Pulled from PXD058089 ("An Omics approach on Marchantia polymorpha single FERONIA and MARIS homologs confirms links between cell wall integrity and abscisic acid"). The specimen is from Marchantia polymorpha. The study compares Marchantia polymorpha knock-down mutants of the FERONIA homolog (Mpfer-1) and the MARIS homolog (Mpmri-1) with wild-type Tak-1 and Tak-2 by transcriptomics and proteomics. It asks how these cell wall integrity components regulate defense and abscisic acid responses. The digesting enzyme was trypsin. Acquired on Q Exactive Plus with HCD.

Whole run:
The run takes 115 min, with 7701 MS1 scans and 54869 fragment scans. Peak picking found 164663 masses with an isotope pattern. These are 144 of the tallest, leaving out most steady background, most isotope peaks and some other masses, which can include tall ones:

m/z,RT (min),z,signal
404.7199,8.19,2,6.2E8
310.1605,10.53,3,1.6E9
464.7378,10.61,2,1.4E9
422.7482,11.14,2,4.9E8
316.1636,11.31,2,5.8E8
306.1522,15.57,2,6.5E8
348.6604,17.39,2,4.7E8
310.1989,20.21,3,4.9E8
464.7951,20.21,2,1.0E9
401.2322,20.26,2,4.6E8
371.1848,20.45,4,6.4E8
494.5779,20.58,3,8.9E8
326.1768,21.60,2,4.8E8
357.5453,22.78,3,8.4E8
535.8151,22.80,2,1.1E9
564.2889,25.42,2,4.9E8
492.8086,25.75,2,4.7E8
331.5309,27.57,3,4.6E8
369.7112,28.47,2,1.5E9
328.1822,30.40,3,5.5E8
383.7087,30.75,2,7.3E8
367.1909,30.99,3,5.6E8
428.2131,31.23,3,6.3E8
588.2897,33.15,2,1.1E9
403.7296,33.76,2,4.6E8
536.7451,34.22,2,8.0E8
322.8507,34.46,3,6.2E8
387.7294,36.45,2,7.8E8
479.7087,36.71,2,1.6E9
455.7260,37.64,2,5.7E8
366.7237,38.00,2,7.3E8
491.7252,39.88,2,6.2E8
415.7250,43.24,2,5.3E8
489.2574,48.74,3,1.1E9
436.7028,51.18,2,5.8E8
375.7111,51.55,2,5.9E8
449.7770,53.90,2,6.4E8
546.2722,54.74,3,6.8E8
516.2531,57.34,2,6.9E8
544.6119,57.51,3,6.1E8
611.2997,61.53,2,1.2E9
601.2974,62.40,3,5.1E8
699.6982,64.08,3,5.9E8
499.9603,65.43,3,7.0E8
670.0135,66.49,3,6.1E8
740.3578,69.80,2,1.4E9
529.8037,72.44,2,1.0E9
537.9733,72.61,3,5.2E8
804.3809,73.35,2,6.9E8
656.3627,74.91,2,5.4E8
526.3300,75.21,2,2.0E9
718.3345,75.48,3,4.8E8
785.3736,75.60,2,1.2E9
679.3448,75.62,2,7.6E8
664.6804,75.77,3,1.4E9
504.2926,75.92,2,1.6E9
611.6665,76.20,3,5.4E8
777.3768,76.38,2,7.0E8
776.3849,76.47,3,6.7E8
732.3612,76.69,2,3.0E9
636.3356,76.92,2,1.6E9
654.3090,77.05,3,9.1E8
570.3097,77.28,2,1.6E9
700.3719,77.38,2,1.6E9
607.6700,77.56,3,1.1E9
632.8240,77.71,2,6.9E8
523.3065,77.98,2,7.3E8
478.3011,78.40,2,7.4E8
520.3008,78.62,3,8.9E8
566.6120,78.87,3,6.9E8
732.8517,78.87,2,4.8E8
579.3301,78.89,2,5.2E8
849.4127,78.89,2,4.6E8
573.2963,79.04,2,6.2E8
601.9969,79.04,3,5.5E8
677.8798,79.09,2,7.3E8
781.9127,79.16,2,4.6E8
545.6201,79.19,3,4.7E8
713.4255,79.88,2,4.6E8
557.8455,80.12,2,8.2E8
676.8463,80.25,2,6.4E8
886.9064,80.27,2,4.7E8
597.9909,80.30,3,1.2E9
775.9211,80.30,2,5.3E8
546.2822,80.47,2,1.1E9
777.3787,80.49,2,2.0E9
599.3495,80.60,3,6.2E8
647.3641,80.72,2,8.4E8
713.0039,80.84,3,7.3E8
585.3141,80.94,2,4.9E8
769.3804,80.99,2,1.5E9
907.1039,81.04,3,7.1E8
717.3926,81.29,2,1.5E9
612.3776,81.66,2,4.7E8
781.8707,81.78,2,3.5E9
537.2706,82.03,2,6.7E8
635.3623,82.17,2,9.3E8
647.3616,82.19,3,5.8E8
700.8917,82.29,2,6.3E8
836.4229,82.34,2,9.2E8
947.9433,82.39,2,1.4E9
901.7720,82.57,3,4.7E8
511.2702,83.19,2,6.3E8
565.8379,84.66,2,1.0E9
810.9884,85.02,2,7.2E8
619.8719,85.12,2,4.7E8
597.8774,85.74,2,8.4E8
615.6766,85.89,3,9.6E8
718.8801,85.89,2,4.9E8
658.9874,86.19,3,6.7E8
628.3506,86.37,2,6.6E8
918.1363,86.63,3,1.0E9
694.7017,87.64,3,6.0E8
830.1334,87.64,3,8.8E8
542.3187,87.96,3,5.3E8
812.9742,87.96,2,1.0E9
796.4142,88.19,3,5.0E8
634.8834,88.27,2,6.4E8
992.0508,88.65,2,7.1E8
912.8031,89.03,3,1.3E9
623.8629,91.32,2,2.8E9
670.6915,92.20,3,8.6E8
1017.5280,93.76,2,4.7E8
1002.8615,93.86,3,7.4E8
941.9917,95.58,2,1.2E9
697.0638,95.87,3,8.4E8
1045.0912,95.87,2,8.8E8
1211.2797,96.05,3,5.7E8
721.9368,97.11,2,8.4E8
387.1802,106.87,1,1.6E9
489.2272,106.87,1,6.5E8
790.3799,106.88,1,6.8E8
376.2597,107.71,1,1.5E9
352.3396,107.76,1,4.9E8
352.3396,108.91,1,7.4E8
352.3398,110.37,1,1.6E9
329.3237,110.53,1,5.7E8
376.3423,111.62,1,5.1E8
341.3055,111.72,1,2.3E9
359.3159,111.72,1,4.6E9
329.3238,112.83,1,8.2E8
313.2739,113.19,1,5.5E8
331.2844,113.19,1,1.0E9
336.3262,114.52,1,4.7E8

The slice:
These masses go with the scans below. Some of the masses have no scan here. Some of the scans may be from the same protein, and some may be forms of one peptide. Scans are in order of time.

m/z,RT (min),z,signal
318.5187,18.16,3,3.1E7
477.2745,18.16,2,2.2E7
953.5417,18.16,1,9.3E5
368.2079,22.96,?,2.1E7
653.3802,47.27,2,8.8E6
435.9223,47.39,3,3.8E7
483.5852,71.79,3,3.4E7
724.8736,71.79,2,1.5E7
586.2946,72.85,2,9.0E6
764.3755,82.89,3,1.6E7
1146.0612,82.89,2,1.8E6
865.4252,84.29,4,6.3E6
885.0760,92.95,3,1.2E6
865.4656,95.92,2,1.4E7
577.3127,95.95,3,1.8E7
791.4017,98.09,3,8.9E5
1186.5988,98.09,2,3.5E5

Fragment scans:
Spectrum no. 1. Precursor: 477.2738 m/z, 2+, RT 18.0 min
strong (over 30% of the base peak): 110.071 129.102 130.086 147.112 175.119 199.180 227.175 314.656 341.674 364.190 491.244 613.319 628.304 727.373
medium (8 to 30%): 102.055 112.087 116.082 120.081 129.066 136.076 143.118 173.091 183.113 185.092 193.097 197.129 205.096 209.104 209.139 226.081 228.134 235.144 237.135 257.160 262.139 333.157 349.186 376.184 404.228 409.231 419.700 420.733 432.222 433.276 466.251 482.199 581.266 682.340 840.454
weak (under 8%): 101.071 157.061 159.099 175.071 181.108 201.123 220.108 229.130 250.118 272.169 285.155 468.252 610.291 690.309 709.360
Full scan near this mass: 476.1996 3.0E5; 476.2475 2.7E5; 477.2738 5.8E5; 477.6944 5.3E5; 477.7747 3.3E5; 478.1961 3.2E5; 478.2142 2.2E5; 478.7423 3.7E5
Hits:
1. LIVHGATDK, probability 0.99
Assignments:
- 101.071: int GA-CO
- 110.071: imm. H
- 129.066: int GA
- 129.102: y1-H2O
- 130.086: y1-NH3
- 147.112: y1
- 173.091: int AT
- 199.180: a2
- 209.104: y4-NH3++
- 209.139: int VH-CO
- 227.175: b2
- 237.135: int VH
- 262.139: y2
- 314.656: y6++
- 364.190: y7++
- 420.733: y8++
- 491.244: y5
- 610.291: y6-H2O
- 628.304: y6
- 709.360: y7-H2O
- 727.373: y7
- 840.454: y8

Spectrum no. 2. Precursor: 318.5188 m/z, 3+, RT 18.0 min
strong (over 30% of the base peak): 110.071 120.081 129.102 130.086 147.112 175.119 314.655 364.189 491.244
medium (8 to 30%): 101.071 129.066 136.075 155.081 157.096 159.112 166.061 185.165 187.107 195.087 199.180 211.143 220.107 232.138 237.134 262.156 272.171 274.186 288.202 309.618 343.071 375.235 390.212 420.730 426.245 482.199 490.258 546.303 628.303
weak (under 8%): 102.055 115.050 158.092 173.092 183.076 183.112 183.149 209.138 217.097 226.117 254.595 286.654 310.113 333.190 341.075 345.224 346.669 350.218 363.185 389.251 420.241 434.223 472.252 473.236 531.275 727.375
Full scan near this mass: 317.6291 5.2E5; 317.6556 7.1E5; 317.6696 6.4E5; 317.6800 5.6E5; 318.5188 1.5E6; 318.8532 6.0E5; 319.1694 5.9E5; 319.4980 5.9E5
Same neutral mass as scan 1, in a different charge state and at about the same time. Recurring here: scan 1's y1, y5, y6, y6++, y7, y7++ and y8++.
Hits:
1. LIVHGATDK, probability 0.99
Assignments:
- 110.071: imm. H
- 129.102: y1-H2O
- 130.086: y1-NH3
- 147.112: y1
- 173.092: y3-H2O++
- 199.180: a2
- 314.655: y6++
- 350.218: int IVH
- 363.185: y3
- 364.189: y7++
- 420.730: y8++
- 434.223: y4
- 473.236: y5-H2O
- 491.244: y5
- 628.303: y6
- 727.375: y7

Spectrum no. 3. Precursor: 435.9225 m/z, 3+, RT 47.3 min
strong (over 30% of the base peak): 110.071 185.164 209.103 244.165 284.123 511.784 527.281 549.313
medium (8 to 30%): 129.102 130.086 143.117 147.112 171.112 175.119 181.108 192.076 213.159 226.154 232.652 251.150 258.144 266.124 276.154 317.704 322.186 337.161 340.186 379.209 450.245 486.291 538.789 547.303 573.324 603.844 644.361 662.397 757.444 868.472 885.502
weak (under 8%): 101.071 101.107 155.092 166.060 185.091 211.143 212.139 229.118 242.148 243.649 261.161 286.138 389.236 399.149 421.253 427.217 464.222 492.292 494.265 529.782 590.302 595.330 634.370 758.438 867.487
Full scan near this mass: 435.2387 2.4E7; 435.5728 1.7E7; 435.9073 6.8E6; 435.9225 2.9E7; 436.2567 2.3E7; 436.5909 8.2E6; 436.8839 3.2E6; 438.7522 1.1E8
Hits:
1. VIAHQLASPLEK, probability 0.99
Assignments:
- 101.071: imm. Q
- 101.107: imm. K
- 110.071: imm. H
- 129.102: y1-H2O
- 130.086: y1-NH3
- 147.112: y1
- 181.108: int AH-CO
- 185.091: int SP
- 185.164: a2
- 209.103: int AH
- 211.143: int PL
- 213.159: b2
- 242.148: int QL
- 243.649: y4++
- 258.144: y2-H2O
- 266.124: int HQ
- 276.154: y2
- 322.186: int IAH
- 337.161: int AHQ
- 340.186: int PLE
- 379.209: int HQL
- 389.236: y3
- 421.253: b4
- 427.217: int SPLE
- 450.245: int IAHQ
- 486.291: y4
- 511.784: y9++
- 538.789: y10-NH3++
- 547.303: y10++
- 549.313: b5
- 573.324: y5
- 595.330: y11-NH3++
- 603.844: y11++
- 644.361: y6
- 662.397: b6
- 757.444: y7
- 867.487: y8-H2O
- 868.472: y8-NH3
- 885.502: y8

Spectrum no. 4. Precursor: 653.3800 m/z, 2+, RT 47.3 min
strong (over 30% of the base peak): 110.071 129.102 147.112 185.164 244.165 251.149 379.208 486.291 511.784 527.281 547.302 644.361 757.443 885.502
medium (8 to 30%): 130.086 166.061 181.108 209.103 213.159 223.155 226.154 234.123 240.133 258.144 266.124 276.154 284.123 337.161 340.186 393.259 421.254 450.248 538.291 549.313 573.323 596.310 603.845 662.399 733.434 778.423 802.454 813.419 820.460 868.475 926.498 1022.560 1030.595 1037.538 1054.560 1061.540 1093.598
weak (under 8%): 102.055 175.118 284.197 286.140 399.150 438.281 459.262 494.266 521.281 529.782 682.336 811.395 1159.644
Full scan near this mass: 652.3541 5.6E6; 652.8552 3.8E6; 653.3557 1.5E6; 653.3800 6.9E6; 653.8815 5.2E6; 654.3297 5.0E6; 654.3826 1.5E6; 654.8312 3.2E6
The same neutral mass as scan 3, in a different charge state and at about the same time. The peaks in common include that scan's y4, y5, y6, y7, y8, y9++, y10++ and y11++.
Hits:
1. VIAHQLASPLEK, probability 0.99
Assignments:
- 102.055: imm. E
- 110.071: imm. H
- 129.102: y1-H2O
- 130.086: y1-NH3
- 147.112: y1
- 181.108: int AH-CO
- 185.164: a2
- 209.103: int AH
- 213.159: b2
- 258.144: y2-H2O
- 266.124: int HQ
- 276.154: y2
- 284.197: b3
- 337.161: int AHQ
- 340.186: int PLE
- 379.208: int HQL
- 393.259: a4
- 421.254: b4
- 450.248: int IAHQ
- 459.262: b9++
- 486.291: y4
- 511.784: y9++
- 547.302: y10++
- 549.313: b5
- 573.323: y5
- 603.845: y11++
- 644.361: y6
- 662.399: b6
- 733.434: b7
- 757.443: y7
- 802.454: b8-H2O
- 820.460: b8
- 868.475: y8-NH3
- 885.502: y8
- 1022.560: y9
- 1030.595: b10
- 1093.598: y10
- 1159.644: b11

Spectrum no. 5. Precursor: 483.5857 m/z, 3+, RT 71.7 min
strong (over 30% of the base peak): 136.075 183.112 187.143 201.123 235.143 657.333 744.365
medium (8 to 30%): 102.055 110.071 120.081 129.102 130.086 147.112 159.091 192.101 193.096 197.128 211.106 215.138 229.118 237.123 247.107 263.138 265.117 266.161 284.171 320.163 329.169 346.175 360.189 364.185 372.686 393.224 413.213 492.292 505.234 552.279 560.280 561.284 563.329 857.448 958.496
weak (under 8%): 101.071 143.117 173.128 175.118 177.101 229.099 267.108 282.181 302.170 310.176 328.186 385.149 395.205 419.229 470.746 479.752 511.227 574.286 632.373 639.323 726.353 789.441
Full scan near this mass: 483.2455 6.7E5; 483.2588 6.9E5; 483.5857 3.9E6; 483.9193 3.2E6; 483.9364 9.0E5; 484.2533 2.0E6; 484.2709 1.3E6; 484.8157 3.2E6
Hits:
1. EVVYTLSPFEHK, probability 0.99
Assignments:
- 102.055: a1
- 110.071: imm. H
- 120.081: imm. F
- 129.102: y1-H2O
- 130.086: y1-NH3
- 136.075: imm. Y
- 147.112: y1
- 187.143: int TL-CO
- 197.128: int TL-H2O
- 201.123: a2
- 211.106: b2-H2O
- 215.138: int TL
- 229.118: b2
- 235.143: int VY-CO
- 237.123: int YT-CO
- 247.107: int YT-H2O
- 263.138: int VY
- 265.117: int YT
- 266.161: y2-H2O
- 267.108: int EH
- 284.171: y2
- 302.170: int TLS
- 310.176: b3-H2O
- 320.163: y5-H2O++
- 328.186: b3
- 329.169: y5++
- 346.175: int VYT-H2O
- 364.185: int VYT
- 372.686: y6++
- 395.205: y3-H2O
- 413.213: y3
- 470.746: y8-H2O++
- 479.752: y8++
- 511.227: int PFEH
- 552.279: y9-H2O++
- 560.280: y4
- 561.284: y9++
- 574.286: b5-H2O
- 639.323: y5-H2O
- 657.333: y5
- 726.353: y6-H2O
- 744.365: y6
- 857.448: y7
- 958.496: y8

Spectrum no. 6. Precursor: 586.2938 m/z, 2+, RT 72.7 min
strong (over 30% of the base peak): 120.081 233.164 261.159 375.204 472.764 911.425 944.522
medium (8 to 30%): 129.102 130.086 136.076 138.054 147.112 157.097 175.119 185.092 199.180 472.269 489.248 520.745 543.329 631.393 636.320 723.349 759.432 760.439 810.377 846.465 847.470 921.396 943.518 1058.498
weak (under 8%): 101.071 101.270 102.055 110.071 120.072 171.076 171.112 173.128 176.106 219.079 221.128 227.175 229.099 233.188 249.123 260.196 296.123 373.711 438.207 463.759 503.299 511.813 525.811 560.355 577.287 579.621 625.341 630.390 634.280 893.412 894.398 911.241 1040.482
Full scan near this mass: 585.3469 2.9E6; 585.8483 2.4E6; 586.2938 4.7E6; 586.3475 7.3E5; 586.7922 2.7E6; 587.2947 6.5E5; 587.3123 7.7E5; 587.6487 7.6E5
Hits:
1. IFTSSFNPMK, probability 0.99
Assignments:
- 120.081: imm. F
- 129.102: y1-H2O
- 130.086: y1-NH3
- 147.112: y1
- 221.128: int FT-CO
- 229.099: int PM
- 233.164: a2
- 249.123: int FT
- 261.159: b2
- 375.204: y3
- 489.248: y4
- 520.745: y9-H2O++
- 577.287: precursor-H2O++
- 636.320: y5
- 723.349: y6
- 810.377: y7
- 893.412: y8-H2O
- 894.398: y8-NH3
- 911.425: y8
- 1040.482: y9-H2O
- 1058.498: y9
Looks chimeric with: LIPSEASLAIR (2+, m/z 585.35): y1 175.119, b2 227.175, y6 630.390, y7 759.432, y8 846.465, y9 943.518

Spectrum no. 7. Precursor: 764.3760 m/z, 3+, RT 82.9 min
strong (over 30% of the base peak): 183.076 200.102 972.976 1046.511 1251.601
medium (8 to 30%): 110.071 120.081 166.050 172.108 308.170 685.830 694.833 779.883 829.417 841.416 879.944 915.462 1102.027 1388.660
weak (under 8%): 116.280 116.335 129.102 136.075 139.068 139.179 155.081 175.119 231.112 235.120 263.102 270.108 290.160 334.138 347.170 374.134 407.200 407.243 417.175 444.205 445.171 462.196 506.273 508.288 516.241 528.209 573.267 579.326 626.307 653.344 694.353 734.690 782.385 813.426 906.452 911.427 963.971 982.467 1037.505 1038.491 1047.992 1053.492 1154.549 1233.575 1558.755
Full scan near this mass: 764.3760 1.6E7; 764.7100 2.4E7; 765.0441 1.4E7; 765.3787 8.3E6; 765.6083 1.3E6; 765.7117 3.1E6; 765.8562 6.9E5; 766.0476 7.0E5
Hits:
1. AQFDATVGIHPTAAEEFVTMR, probability 0.99
Assignments:
- 110.071: imm. H
- 120.081: imm. F
- 172.108: a2
- 175.119: y1
- 183.076: b2-NH3
- 200.102: b2
- 235.120: int HP
- 263.102: int FD
- 308.170: int GIH
- 334.138: int FDA
- 347.170: b3
- 407.200: int HPTA
- 445.171: b4-NH3
- 462.196: b4
- 506.273: y4
- 626.307: y11++
- 653.344: y5
- 685.830: y12-H2O++
- 694.833: y12++
- 779.883: y14++
- 782.385: y6
- 829.417: y15++
- 879.944: y16++
- 906.452: y17-H2O++
- 911.427: y7
- 915.462: y17++
- 963.971: y18-H2O++
- 972.976: y18++
- 982.467: y8
- 1037.505: y19-H2O++
- 1046.511: y19++
- 1053.492: y9
- 1102.027: y20-NH3++
- 1154.549: y10
- 1251.601: y11
- 1388.660: y12
- 1558.755: y14

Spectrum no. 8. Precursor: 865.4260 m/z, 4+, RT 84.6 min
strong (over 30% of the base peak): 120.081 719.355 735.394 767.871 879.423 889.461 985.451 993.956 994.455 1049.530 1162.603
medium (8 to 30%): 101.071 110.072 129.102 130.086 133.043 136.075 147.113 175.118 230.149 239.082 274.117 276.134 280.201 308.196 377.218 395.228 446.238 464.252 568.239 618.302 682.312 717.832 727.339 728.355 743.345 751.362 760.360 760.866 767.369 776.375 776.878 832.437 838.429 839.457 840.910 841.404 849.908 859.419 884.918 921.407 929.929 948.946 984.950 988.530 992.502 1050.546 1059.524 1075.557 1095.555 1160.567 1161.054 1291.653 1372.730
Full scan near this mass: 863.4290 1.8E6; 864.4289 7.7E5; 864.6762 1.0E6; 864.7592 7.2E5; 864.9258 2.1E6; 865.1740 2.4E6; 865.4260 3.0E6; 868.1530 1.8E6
Hits:
1. EPTKPDYENVAHAVFC[Carbamidomethyl]QPPLSSVGLTEDQVK isolated at M+3, probability 0.90
Assignments:
- 101.071: imm. Q
- 110.072: imm. H
- 120.081: imm. F
- 129.102: y1-H2O
- 130.086: y1-NH3
- 133.043: imm. C(cam)
- 136.075: imm. Y
- 147.113: y1
- 230.149: int TK
- 308.196: int PPL
- 395.228: int PPLS
- 618.302: y5
- 682.312: b12-H2O++
- 717.832: b13-H2O++
- 719.355: y6
- 735.394: y14++
- 767.369: b14-H2O++
- 767.871: b14-H2O++ iso1
- 776.375: b14++
- 776.878: b14++ iso1
- 832.437: y7
- 840.910: b15-H2O++
- 849.908: b15++
- 889.461: y8
- 921.407: b16-NH3++
- 929.929: b16++
- 984.950: b17-H2O++
- 985.451: b17-H2O++ iso1
- 988.530: y9
- 993.956: b17++
- 994.455: b17++ iso1
- 1075.557: y10
- 1162.603: y11
- 1372.730: y13

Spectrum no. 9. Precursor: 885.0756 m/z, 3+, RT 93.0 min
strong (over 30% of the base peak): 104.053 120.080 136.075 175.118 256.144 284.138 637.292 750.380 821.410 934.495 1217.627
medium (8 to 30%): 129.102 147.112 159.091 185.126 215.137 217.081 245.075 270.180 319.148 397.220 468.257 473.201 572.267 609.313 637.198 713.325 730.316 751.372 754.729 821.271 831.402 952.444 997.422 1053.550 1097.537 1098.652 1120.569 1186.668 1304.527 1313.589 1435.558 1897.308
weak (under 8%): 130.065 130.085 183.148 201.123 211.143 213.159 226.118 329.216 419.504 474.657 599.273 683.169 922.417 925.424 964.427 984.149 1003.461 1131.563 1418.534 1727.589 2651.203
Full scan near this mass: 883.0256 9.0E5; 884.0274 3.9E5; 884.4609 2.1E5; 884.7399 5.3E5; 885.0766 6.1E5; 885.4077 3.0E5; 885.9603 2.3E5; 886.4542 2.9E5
Hits: none found

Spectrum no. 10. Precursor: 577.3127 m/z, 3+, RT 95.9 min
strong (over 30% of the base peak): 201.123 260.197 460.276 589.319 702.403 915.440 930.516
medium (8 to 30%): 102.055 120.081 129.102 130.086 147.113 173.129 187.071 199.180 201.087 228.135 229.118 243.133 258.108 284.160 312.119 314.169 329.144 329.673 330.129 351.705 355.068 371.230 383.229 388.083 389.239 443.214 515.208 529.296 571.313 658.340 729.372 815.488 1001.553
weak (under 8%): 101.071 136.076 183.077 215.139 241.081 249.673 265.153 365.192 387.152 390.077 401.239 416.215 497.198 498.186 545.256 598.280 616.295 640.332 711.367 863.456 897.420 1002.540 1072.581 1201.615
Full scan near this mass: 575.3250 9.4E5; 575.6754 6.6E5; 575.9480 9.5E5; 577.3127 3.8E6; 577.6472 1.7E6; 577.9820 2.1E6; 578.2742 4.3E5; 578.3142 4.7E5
Hits:
1. ISTVQEAADLIEAEIK, probability 0.99
Assignments:
- 101.071: imm. Q
- 102.055: imm. E
- 129.102: y1-H2O
- 130.086: y1-NH3
- 147.113: y1
- 173.129: a2
- 183.077: int EA-H2O
- 187.071: int AD
- 201.087: int EA
- 201.123: b2
- 215.139: int IE-CO
- 228.135: int VQ
- 229.118: int DL
- 243.133: int IE
- 258.108: int QE
- 260.197: y2
- 284.160: b3-H2O
- 312.119: int EAE-H2O
- 314.169: int IEA
- 329.144: int QEA
- 330.129: int EAE
- 351.705: y6++
- 371.230: y3-H2O
- 383.229: b4-H2O
- 387.152: int EAAD
- 389.239: y3
- 401.239: b4
- 416.215: int STVQ
- 443.214: int IEAE
- 460.276: y4
- 529.296: b5
- 571.313: precursor-H2O+++
- 589.319: y5
- 640.332: b6-H2O
- 658.340: b6
- 702.403: y6
- 711.367: b7-H2O
- 729.372: b7
- 815.488: y7
- 915.440: b9
- 930.516: y8
- 1001.553: y9
- 1072.581: y10

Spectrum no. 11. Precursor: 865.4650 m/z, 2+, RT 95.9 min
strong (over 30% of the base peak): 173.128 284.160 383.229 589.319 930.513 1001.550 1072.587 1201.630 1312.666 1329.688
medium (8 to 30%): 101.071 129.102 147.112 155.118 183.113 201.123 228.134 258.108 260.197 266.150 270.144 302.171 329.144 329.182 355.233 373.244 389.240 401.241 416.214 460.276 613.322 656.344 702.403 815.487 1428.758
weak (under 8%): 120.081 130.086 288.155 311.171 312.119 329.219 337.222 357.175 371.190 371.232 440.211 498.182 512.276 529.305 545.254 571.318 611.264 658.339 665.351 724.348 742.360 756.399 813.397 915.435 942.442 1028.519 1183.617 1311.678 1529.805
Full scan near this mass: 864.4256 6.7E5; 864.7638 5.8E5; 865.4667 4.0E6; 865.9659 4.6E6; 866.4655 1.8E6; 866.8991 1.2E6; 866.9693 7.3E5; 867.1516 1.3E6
Same neutral mass as scan 10, in a different charge state and at about the same time. Recurring here: that scan's y3, y4, y5, y6, y7, y8, y9 and y10.
Hits:
1. ISTVQEAADLIEAEIK, probability 0.99
Assignments:
- 101.071: imm. Q
- 129.102: y1-H2O
- 130.086: y1-NH3
- 147.112: y1
- 173.128: a2
- 183.113: b2-H2O
- 201.123: b2
- 228.134: int VQ
- 258.108: int QE
- 260.197: y2
- 270.144: int STV-H2O
- 284.160: b3-H2O
- 288.155: int STV
- 302.171: b3
- 311.171: int TVQ-H2O
- 329.144: int QEA
- 329.182: int TVQ
- 357.175: int VQE
- 371.190: int AADL
- 371.232: y3-H2O
- 373.244: a4
- 383.229: b4-H2O
- 389.240: y3
- 401.241: b4
- 416.214: int STVQ
- 460.276: y4
- 512.276: b5-NH3
- 589.319: y5
- 656.344: y12-H2O++
- 658.339: b6
- 665.351: y12++
- 702.403: y6
- 756.399: y14-H2O++
- 815.487: y7
- 915.435: b9
- 930.513: y8
- 1001.550: y9
- 1028.519: b10
- 1072.587: y10
- 1183.617: y11-H2O
- 1201.630: y11
- 1311.678: y12-H2O
- 1312.666: y12-NH3
- 1329.688: y12
- 1428.758: y13
- 1529.805: y14

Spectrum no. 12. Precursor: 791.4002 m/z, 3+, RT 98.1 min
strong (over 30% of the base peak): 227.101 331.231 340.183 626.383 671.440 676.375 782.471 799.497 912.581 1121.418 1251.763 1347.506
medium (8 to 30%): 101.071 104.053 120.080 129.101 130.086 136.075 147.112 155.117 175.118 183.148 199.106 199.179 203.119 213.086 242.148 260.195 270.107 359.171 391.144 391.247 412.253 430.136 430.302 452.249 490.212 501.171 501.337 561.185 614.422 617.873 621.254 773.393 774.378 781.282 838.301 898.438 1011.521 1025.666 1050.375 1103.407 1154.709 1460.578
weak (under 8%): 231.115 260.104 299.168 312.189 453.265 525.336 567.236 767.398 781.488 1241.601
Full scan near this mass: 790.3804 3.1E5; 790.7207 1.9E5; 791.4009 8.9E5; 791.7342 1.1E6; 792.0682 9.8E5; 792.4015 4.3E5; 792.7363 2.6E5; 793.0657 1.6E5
Hits:
1. VMGAMMC[Carbamidomethyl]GPDAPEIIQGLAVALK, probability 0.99
Assignments:
- 101.071: imm. Q
- 104.053: imm. M
- 129.101: y1-H2O
- 130.086: y1-NH3
- 147.112: y1
- 199.106: int PE-CO
- 203.119: a2
- 213.086: int PD
- 227.101: int PE
- 231.115: b2
- 242.148: int IQ
- 260.104: int MGA
- 260.195: y2
- 270.107: int GPD
- 299.168: int IQG
- 331.231: y3
- 340.183: int PEI
- 359.171: b4
- 391.144: int MGAM
- 412.253: int IIQG
- 430.136: int C[Carbamidomethyl]GPD
- 430.302: y4
- 453.265: int PEII
- 490.212: b5
- 501.337: y5
- 614.422: y6
- 617.873: y12-NH3++
- 621.254: b6
- 626.383: y12++
- 671.440: y7
- 781.282: b7
- 782.471: y8-NH3
- 799.497: y8
- 838.301: b8
- 912.581: y9
- 1025.666: y10
- 1050.375: b10
- 1103.407: b11-H2O
- 1121.418: b11
- 1154.709: y11
- 1251.763: y12
- 1347.506: b13
- 1460.578: b14

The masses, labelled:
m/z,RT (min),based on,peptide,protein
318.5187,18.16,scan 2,LIVHGATDK,Glutathione reductase (A0AAF6AU61)
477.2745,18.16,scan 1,LIVHGATDK,Glutathione reductase (A0AAF6AU61)
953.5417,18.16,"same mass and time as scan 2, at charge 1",LIVHGATDK,Glutathione reductase (A0AAF6AU61)
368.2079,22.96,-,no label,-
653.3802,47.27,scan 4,VIAHQLASPLEK,Acyl carrier protein (A0A176VNJ3)
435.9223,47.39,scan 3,VIAHQLASPLEK,Acyl carrier protein (A0A176VNJ3)
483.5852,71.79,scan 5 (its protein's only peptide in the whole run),EVVYTLSPFEHK,Cytochrome b-c1 complex subunit 8 (A0A176VX65) (rests on one peptide)
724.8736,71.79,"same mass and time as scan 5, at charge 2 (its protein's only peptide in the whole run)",EVVYTLSPFEHK,Cytochrome b-c1 complex subunit 8 (A0A176VX65) (rests on one peptide)
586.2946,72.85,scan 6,IFTSSFNPMK,Glutathione reductase (A0AAF6AU61)
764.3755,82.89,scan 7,AQFDATVGIHPTAAEEFVTMR,Glutathione reductase (A0AAF6AU61)
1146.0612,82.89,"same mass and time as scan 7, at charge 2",AQFDATVGIHPTAAEEFVTMR,Glutathione reductase (A0AAF6AU61)
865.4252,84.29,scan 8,EPTKPDYENVAHAVFC[Carbamidomethyl]QPPLSSVGLTEDQVK isolated at M+3,Glutathione reductase (A0AAF6AU61)
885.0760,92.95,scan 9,no label,-
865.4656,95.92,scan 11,ISTVQEAADLIEAEIK,Acyl carrier protein (A0A176VNJ3)
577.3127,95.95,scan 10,ISTVQEAADLIEAEIK,Acyl carrier protein (A0A176VNJ3)
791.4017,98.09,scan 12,VMGAMMC[Carbamidomethyl]GPDAPEIIQGLAVALK,Glutathione reductase (A0AAF6AU61)
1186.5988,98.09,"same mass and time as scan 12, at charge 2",VMGAMMC[Carbamidomethyl]GPDAPEIIQGLAVALK,Glutathione reductase (A0AAF6AU61)

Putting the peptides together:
- Scans 1, 2, 6, 7, 8 and 12: 5 peptides of Glutathione reductase (Mp_1g25390, A0AAF6AU61). These scans cover residues 356-386, 398-407, 421-452 and 458-478 of its 509 residues.
- Scans 3, 4, 10 and 11: 2 peptides of Acyl carrier protein (AXG93_4697s1140, A0A176VNJ3). These scans cover residues 65-76 and 116-131 of its 134 residues.